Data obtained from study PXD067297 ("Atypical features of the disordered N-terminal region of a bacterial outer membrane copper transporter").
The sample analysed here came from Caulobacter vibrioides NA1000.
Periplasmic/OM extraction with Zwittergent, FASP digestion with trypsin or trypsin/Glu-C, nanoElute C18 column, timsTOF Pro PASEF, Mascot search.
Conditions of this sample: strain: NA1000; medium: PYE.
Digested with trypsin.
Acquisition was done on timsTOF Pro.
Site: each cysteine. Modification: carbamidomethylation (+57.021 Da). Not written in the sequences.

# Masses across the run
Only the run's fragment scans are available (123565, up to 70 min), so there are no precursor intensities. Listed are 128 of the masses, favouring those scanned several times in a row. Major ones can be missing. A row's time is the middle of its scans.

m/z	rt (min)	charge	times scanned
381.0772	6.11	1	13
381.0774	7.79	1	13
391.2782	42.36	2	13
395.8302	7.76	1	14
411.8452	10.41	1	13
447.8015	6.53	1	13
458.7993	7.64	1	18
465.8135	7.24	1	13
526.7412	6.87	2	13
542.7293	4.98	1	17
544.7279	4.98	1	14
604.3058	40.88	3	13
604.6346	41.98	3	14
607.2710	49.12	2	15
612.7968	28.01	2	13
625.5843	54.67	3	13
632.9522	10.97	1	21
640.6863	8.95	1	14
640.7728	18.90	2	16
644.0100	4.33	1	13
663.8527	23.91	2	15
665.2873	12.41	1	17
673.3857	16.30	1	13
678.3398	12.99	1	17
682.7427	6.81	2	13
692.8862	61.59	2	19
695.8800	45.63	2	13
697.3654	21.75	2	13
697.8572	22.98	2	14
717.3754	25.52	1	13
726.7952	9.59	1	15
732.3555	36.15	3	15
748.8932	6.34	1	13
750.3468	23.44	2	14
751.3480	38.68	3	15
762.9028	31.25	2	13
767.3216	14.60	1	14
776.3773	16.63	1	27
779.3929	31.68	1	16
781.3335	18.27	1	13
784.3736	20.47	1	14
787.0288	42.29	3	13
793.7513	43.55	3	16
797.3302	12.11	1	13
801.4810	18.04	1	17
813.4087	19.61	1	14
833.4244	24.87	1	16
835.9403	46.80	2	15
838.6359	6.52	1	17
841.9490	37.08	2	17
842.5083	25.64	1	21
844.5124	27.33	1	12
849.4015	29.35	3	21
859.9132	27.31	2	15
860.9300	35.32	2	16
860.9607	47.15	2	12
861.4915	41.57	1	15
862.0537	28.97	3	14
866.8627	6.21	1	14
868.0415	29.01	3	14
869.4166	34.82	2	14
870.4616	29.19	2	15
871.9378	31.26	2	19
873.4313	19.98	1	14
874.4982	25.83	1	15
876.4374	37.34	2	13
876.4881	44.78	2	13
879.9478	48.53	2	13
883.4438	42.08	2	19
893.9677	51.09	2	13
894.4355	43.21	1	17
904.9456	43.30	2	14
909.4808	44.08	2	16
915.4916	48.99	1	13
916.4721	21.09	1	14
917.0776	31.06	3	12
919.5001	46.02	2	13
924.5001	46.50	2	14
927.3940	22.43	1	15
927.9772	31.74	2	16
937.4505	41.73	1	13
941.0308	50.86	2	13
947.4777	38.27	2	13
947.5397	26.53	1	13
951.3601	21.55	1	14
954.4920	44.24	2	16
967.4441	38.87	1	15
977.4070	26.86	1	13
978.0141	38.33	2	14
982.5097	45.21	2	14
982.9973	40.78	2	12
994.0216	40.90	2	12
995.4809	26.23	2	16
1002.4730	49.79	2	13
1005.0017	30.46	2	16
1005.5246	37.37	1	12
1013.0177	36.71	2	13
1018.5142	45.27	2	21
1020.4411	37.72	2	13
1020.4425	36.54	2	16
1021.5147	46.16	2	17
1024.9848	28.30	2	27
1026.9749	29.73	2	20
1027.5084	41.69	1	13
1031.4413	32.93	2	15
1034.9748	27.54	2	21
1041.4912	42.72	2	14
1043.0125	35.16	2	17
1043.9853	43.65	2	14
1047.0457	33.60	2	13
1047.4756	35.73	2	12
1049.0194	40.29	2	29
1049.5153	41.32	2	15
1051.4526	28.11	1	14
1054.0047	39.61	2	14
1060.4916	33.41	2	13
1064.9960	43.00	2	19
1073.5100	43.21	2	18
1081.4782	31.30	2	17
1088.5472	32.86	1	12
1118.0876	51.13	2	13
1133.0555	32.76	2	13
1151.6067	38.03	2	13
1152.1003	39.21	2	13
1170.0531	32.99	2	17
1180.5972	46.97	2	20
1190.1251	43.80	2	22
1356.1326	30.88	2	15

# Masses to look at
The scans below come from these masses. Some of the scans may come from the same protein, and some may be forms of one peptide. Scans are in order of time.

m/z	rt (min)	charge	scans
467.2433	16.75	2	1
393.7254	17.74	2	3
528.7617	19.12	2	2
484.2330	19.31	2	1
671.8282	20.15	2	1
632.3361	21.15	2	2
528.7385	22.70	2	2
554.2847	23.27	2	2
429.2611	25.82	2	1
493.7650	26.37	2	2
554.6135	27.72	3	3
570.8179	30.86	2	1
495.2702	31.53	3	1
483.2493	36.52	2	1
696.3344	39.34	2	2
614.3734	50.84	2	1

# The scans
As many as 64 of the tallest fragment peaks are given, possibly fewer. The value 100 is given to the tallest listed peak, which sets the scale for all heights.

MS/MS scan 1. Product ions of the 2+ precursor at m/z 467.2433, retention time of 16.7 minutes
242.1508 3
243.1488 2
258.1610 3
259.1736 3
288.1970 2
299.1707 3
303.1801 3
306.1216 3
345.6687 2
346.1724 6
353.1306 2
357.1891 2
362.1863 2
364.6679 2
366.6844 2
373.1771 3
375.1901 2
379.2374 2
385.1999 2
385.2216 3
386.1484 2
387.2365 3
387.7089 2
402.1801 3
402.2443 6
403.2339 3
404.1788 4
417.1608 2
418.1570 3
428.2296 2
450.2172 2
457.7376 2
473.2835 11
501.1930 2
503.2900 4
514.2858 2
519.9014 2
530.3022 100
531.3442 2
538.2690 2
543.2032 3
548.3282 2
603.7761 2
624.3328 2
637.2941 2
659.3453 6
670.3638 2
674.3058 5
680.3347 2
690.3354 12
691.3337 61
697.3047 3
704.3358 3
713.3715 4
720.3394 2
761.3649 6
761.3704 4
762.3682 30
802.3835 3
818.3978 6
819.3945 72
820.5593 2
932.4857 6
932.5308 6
Peptide matches: unidentified
A peptide near this m/z would explain some peaks: LGACGAQVR/2 at m/z 466.24, with b3 242.1508, b4 402.1801, y3 402.2443, y4 473.2835, y5 530.3022, y6 690.3354, y7 761.3704, y8 818.3978

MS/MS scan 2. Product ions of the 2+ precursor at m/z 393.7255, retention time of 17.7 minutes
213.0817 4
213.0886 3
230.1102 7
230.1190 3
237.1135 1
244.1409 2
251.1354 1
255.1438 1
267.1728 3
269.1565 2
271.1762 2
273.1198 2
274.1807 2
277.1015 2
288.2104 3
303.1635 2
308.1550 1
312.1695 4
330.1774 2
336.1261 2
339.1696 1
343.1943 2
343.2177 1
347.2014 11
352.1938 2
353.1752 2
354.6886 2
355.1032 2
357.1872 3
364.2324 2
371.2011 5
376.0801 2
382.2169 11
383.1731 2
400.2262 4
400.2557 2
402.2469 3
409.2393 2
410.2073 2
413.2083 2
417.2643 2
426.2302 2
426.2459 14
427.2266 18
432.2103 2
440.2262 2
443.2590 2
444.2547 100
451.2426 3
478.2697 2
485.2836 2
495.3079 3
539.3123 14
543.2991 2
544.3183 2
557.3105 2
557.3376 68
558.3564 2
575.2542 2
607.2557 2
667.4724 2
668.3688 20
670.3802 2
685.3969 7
Peptide matches:
- TQLPTAR (95%)
Source protein: UDP-N-acetylenolpyruvoylglucosamine reductase (murB, B8H085)
Peak labels:
  213.0886 b2-NH3
  230.1102 b2
  330.1774 y3-NH3
  343.1943 b3
  347.2014 y3
  426.2459 y4-H2O
  427.2266 y4-NH3
  444.2547 y4
  557.3376 y5
  668.3688 y6-NH3
  685.3969 y6

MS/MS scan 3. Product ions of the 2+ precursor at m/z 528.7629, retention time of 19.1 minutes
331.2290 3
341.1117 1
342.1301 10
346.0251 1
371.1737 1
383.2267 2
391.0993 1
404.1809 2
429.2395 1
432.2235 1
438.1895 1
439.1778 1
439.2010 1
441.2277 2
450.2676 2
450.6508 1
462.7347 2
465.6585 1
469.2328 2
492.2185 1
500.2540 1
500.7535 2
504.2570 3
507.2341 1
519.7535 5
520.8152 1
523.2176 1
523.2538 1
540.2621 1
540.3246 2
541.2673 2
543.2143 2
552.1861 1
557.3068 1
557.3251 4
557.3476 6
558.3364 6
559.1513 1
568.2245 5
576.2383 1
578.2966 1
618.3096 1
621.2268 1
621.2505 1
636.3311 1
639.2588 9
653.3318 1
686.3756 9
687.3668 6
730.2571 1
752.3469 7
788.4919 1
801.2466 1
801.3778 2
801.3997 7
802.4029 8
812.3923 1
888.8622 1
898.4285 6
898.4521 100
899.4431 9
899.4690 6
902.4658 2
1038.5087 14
Peptide matches:
- GTPDEPEAIK (99%)
Source protein: UDP-N-acetylenolpyruvoylglucosamine reductase (murB, B8H085)
Peak labels:
  331.2290 y3
  342.1301 internal-PDE
  500.2540 y9++
  519.7535 p-H2O++
  557.3251 y5
  568.2245 internal-PDEPE
  639.2588 internal-PDEPEA
  686.3756 y6
  801.3997 y7
  802.4029 y7 isotope
  898.4521 y8

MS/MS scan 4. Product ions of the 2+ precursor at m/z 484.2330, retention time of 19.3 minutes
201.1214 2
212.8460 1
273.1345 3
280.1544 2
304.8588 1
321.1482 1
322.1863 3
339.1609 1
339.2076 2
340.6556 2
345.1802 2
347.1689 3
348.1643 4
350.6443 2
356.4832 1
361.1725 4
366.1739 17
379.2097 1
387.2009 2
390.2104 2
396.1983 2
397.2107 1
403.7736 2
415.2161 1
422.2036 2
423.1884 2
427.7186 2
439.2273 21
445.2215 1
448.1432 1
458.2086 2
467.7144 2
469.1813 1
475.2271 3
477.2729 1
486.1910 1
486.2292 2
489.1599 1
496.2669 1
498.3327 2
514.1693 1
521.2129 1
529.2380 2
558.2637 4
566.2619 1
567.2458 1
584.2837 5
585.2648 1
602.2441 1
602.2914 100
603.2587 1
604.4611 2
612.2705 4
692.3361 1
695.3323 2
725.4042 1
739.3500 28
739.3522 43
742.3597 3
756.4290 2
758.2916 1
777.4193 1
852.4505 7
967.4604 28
Peptide matches:
- DLHYTYR (98%)
Source protein: UDP-N-acetylenolpyruvoylglucosamine reductase (murB, B8H085)
Peak labels:
  201.1214 a2
  348.1643 b3-H2O
  361.1725 y5-H2O++
  366.1739 b3
  422.2036 y3-NH3
  439.2273 y3
  475.2271 p-H2O++
  529.2380 b4
  584.2837 y4-H2O
  585.2648 y4-NH3
  602.2914 y4
  612.2705 b5-H2O
  739.3522 y5
  967.4604 p

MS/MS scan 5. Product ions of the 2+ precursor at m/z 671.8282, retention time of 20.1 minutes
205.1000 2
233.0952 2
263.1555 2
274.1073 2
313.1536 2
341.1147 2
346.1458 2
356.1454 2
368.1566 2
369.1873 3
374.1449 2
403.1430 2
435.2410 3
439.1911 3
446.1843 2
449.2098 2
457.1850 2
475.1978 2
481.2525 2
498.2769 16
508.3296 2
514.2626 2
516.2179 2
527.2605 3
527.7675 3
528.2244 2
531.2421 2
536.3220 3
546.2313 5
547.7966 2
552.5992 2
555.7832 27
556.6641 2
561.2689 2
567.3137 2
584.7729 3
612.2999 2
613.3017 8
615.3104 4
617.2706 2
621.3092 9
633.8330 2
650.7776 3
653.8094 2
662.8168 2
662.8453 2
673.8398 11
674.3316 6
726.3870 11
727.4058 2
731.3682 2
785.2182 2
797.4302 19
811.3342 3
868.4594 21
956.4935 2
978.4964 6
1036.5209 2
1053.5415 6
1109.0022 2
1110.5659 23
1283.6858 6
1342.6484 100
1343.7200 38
Peptide matches:
- TMGGQAALDHVSR (99%)
Source protein: Lysophospholipid acyltransferase (CCNA_03647, A0A0H3CCR3)
Peak labels:
  205.1000 a2
  233.0952 b2
  439.1911 internal-DHVS
  457.1850 b5-H2O
  475.1978 b5
  481.2525 y4-NH3
  498.2769 y4
  528.2244 b6-H2O
  546.2313 b6
  555.7832 y11++
  584.7729 b12++
  612.2999 y12-H2O++
  613.3017 y5
  617.2706 b7
  621.3092 y12++
  662.8168 p-H2O++
  726.3870 y6
  797.4302 y7
  868.4594 y8
  978.4964 y9-H2O
  1036.5209 y10-NH3
  1053.5415 y10
  1110.5659 y11
  1342.6484 p

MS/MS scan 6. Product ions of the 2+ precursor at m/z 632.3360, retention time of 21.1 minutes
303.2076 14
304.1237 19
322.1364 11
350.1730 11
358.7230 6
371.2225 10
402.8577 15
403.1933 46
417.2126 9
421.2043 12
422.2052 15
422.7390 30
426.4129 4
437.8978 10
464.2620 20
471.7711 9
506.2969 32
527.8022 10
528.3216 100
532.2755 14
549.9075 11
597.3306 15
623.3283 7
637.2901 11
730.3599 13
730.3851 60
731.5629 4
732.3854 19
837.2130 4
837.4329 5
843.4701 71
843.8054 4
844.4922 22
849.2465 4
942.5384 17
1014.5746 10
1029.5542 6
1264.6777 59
Peptide matches:
- AYSVLSDPQKR (99%)
Source protein: Chaperone protein DnaJ (dnaJ, P22305)
Peak labels:
  304.1237 b3-H2O
  322.1364 b3
  403.1933 b4-H2O
  421.2043 b4
  471.7711 y8++
  528.3216 y4
  623.3283 p-H2O++
  730.3851 y6
  843.4701 y7
  942.5384 y8
  1029.5542 y9

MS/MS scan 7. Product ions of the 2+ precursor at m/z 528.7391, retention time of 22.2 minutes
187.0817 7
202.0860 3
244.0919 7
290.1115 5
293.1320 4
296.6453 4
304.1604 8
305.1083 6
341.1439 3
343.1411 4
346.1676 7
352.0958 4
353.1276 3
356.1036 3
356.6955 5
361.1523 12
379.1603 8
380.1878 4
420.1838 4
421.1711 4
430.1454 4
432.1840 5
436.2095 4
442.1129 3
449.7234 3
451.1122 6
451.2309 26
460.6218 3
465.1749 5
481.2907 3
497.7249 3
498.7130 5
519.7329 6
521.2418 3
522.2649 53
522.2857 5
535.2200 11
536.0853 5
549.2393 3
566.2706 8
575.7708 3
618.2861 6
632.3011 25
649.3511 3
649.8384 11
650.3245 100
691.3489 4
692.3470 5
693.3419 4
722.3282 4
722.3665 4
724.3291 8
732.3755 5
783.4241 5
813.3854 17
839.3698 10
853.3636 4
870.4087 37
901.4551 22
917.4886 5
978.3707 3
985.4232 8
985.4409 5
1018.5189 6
Peptide matches:
- ADGYQAFER (99%)
Source protein: PurR-family transcriptional regulator (CCNA_00609, A0A0H3C549)
Peak labels:
  244.0919 b3
  304.1604 y2
  420.1838 internal-GYQA
  451.2309 y3
  519.7329 p-H2O++
  522.2649 y4
  535.2200 b5
  650.3245 y5
  813.3854 y6
  870.4087 y7
  985.4409 y8

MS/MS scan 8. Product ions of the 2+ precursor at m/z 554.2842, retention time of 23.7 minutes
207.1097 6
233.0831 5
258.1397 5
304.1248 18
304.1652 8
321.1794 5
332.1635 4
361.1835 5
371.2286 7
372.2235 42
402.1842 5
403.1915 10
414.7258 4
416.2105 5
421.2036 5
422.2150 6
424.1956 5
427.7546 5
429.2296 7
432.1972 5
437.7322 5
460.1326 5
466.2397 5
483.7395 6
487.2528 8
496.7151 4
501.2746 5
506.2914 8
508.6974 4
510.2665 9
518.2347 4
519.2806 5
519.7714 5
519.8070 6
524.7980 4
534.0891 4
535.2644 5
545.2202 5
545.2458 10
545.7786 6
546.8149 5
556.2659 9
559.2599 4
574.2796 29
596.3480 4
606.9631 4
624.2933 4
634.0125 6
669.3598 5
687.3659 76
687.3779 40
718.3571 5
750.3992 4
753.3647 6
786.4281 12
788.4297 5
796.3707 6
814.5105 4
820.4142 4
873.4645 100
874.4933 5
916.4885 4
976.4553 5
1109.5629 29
Against scan 6, this peptide measures about 156.10 Da lighter. The peaks in common include that scan's b4. Shifted by that mass: scan 6's y4 to 372.2235 (y3 here), y6 to 574.2796 (y5 here), y7 to 687.3659 (y6 here), y8 to 786.4281 (y7 here), y9 to 873.4645 (y8 here).
Peptide matches:
- AYSVLSDPQK (99%)
Source protein: Chaperone protein DnaJ (dnaJ, P22305)
Peak labels:
  207.1097 a2
  258.1397 y2-NH3
  304.1248 b3-H2O
  372.2235 y3
  403.1915 b4-H2O
  421.2036 b4
  487.2528 y4
  545.7786 p-NH3++
  556.2659 y5-H2O
  574.2796 y5
  669.3598 y6-H2O
  687.3659 y6
  786.4281 y7
  873.4645 y8

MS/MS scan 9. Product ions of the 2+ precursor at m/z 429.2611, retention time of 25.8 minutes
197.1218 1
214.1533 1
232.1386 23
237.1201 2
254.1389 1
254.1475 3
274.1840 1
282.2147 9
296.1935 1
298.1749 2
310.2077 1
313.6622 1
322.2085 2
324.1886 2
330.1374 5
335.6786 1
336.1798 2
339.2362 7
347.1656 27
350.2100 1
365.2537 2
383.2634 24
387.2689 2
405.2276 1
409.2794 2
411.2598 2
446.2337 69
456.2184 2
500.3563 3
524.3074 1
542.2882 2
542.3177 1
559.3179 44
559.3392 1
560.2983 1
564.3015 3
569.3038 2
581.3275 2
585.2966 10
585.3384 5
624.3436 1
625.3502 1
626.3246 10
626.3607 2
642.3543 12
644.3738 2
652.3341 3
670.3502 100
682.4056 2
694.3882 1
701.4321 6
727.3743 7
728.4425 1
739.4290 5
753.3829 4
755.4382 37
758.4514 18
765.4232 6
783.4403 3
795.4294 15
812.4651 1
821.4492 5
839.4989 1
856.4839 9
Peptide matches:
- VGSNLLVR (75%)
Source protein: UDP-N-acetylenolpyruvoylglucosamine reductase (murB, B8H085), if the peptide is right
Peak labels:
  274.1840 y2
  387.2689 y3
  500.3563 y4
  701.4321 y6
  758.4514 y7

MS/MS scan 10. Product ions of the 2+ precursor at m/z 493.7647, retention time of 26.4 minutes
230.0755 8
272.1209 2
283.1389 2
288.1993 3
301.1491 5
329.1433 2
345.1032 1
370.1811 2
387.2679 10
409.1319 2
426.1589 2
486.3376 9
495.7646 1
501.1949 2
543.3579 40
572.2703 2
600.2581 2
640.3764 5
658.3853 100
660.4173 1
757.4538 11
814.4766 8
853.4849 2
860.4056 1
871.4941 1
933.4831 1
Peptide matches:
- DGGVDGVVIR (99%)
Source protein: UDP-N-acetylenolpyruvoylglucosamine reductase (murB, B8H085)
Peak labels:
  230.0755 b3
  272.1209 internal-GVD
  288.1993 y2
  301.1491 a4
  329.1433 b4
  387.2679 y3
  426.1589 b5-H2O
  486.3376 y4
  501.1949 b6
  543.3579 y5
  600.2581 b7
  640.3764 y6-H2O
  658.3853 y6
  757.4538 y7
  814.4766 y8
  853.4849 y9-H2O
  871.4941 y9

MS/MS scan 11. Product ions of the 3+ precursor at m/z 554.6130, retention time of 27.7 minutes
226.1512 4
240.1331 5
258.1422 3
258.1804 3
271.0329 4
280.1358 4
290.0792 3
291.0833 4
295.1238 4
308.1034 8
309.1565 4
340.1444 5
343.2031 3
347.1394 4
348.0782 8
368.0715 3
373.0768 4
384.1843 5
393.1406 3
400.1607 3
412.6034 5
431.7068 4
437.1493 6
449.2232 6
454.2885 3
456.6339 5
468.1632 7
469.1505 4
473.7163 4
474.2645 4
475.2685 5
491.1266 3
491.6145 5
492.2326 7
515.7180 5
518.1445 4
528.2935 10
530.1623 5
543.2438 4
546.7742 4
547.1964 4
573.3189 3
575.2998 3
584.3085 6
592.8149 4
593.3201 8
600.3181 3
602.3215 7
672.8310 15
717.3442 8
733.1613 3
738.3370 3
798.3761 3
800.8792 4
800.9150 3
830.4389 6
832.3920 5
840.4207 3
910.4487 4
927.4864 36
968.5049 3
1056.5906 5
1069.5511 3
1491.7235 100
Peptide matches:
- AVFCEKPIDQDLAR (99%)
Source protein: Myo-inositol 2-dehydrogenase IdhA (idhA, A0A0H3C7V9)
Peak labels:
  240.1331 internal-EK-H2O
  258.1422 internal-EK
  290.0792 internal-CE
  308.1034 internal-FC
  437.1493 internal-FCE
  474.2645 y4
  528.2935 y9++
  584.3085 y5-H2O
  592.8149 y10++
  602.3215 y5
  672.8310 y11++
  717.3442 y6
  830.4389 y7
  832.3920 b7
  910.4487 y8-NH3
  927.4864 y8
  1491.7235 y12

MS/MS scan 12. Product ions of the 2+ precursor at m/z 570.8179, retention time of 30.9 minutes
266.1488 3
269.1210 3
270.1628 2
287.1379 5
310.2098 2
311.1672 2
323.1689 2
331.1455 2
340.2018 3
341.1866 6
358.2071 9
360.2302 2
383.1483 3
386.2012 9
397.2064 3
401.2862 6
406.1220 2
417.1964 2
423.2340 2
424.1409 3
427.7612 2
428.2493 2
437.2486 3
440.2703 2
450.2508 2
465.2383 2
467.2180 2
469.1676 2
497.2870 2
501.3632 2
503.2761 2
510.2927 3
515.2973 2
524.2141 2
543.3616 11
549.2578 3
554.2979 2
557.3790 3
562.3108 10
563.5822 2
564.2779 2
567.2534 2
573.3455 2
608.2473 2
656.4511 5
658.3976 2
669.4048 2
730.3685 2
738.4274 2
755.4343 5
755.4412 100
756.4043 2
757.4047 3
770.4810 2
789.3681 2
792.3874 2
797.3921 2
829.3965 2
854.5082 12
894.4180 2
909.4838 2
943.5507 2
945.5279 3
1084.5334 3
Peptide matches:
- AGSAVPDAILAR (90%)
Source protein: UDP-N-acetylenolpyruvoylglucosamine reductase (murB, B8H085)
Peak labels:
  269.1210 b4-H2O
  287.1379 b4
  358.2071 a5
  386.2012 b5
  397.2064 internal-PDAI
  427.7612 y8++
  465.2383 b6-H2O
  510.2927 internal-PDAIL
  543.3616 y5
  562.3108 p-NH3++
  658.3976 y6
  738.4274 y7-NH3
  755.4412 y7
  854.5082 y8

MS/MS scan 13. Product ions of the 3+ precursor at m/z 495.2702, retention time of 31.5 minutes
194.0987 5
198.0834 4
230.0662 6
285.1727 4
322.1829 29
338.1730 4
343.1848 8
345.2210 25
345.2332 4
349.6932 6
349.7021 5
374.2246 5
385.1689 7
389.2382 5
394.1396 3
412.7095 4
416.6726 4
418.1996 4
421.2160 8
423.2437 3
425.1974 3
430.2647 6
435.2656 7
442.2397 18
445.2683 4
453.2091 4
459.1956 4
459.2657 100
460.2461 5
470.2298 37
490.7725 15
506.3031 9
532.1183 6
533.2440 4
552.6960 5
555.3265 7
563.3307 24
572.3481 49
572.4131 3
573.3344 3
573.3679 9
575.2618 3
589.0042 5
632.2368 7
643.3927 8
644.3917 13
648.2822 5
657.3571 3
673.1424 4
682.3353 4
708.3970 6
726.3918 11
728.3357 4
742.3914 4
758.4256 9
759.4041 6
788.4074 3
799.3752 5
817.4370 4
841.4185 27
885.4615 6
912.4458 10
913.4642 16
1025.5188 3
Peptide matches:
- IAHLAGYDAINIGR (99%)
Source protein: PurR-family transcriptional regulator (CCNA_00609, A0A0H3C549)
Peak labels:
  322.1829 b3
  345.2210 y3
  421.2160 b8++
  435.2656 b4
  442.2397 y4-NH3
  459.2657 y4
  506.3031 b5
  555.3265 y5-NH3
  563.3307 b6
  572.3481 y5
  643.3927 y6
  726.3918 b7
  758.4256 y7
  841.4185 b8
  912.4458 b9

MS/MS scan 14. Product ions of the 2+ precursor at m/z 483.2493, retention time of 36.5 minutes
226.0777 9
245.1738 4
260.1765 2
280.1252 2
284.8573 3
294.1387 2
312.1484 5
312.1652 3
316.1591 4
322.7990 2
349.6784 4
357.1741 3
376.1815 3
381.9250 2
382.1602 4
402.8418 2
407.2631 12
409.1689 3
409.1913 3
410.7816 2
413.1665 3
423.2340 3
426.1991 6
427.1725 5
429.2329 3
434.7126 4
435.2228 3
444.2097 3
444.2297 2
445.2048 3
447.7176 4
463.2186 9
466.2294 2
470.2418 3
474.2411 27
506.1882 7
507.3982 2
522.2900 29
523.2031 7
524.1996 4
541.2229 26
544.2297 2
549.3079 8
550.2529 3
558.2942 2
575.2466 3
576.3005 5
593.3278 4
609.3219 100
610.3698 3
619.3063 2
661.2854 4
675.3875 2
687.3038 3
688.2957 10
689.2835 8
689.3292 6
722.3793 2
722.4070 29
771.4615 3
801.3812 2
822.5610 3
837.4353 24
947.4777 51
Peptide matches:
- QDLSDFLK (99%)
Source protein: UDP-N-acetylenolpyruvoylglucosamine reductase (murB, B8H085)
Peak labels:
  226.0777 b2-H2O
  357.1741 b3
  407.2631 y3
  426.1991 b4-H2O
  444.2097 b4
  463.2186 internal-LSDF
  474.2411 p-H2O++
  522.2900 y4
  541.2229 b5-H2O
  609.3219 y5
  688.2957 b6-H2O
  689.2835 b6-NH3
  722.4070 y6
  801.3812 b7-H2O
  837.4353 y7

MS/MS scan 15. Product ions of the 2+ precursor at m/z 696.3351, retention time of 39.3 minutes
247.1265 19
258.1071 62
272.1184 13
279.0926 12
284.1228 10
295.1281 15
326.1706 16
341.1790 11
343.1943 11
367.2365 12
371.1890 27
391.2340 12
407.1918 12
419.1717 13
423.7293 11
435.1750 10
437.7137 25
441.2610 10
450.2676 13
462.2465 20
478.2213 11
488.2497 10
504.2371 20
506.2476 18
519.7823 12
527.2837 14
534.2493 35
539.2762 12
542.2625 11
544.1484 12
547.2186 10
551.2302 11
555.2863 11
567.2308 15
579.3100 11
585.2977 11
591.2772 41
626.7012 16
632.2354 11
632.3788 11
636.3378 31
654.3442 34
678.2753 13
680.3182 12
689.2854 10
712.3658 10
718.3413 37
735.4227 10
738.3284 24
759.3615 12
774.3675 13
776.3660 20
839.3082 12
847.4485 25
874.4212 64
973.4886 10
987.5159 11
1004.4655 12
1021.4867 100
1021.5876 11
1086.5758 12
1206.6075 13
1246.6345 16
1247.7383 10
Peptide matches:
- GEALPSVGYVDGVE (99%)
Source protein: Myo-inositol 2-dehydrogenase IdhA (idhA, A0A0H3C7V9)
Peak labels:
  247.1265 y2
  258.1071 b3
  341.1790 internal-PSVG
  343.1943 a4
  371.1890 b4
  407.1918 internal-SVGY
  419.1717 y4
  555.2863 b6
  636.3378 b7-H2O
  654.3442 b7
  738.3284 y7
  874.4212 b9
  973.4886 b10
  1021.4867 y10

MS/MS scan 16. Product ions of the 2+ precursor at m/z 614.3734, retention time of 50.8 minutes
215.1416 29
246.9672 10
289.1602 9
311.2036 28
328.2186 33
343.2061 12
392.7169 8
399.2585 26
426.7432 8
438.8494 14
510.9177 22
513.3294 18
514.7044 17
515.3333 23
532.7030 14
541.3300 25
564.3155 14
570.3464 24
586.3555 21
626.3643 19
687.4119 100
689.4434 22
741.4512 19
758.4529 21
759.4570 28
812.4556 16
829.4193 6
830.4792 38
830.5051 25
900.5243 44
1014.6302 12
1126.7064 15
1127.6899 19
Peptide matches:
- TILAAATAILNR (99%)
Source protein: TetR-family transcriptional regulator (CCNA_03296, A0A0H3CCR9)
Peak labels:
  215.1416 b2
  289.1602 y2
  328.2186 b3
  399.2585 b4
  515.3333 y4
  541.3300 b6
  586.3555 y5
  687.4119 y6
  758.4529 y7
  812.4556 y8-NH3
  900.5243 y9
  1126.7064 y11

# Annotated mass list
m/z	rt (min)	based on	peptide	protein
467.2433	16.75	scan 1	unknown	-
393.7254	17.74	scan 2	TQLPTAR	murB
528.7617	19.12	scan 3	GTPDEPEAIK	murB
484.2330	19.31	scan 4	DLHYTYR	murB
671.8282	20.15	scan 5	TMGGQAALDHVSR	Lysophospholipid acyltransferase (A0A0H3CCR3)
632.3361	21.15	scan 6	AYSVLSDPQKR	dnaJ
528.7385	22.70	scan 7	ADGYQAFER	PurR-family transcriptional regulator (A0A0H3C549)
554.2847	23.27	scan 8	AYSVLSDPQK	dnaJ
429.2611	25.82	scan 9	VGSNLLVR (uncertain)	murB, if the peptide is right
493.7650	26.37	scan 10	DGGVDGVVIR	murB
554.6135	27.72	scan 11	AVFCEKPIDQDLAR	idhA
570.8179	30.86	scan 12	AGSAVPDAILAR	murB
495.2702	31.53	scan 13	IAHLAGYDAINIGR	PurR-family transcriptional regulator (A0A0H3C549)
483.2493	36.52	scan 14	QDLSDFLK	murB
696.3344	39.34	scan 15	GEALPSVGYVDGVE	idhA
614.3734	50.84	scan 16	TILAAATAILNR	TetR-family transcriptional regulator (A0A0H3CCR9)

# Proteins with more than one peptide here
- Scans 2, 3, 4, 10, 12 and 14: 6 peptides of UDP-N-acetylenolpyruvoylglucosamine reductase (murB, B8H085). These scans cover residues 5-11, 42-49, 70-79, 97-108, 166-172 and 191-200 of its 301 residues. Scan 9 may belong here too.
- Scans 6 and 8: 2 peptides of Chaperone protein DnaJ (dnaJ, P22305). These scans cover residues 51-61 of its 385 residues.
- Scans 7 and 13: 2 peptides of PurR-family transcriptional regulator (CCNA_00609, A0A0H3C549). These scans cover residues 191-204 and 234-242 of its 348 residues.
- Scans 11 and 15: 2 peptides of Myo-inositol 2-dehydrogenase IdhA (idhA, A0A0H3C7V9). These scans cover residues 87-100 and 295-308 of its 328 residues.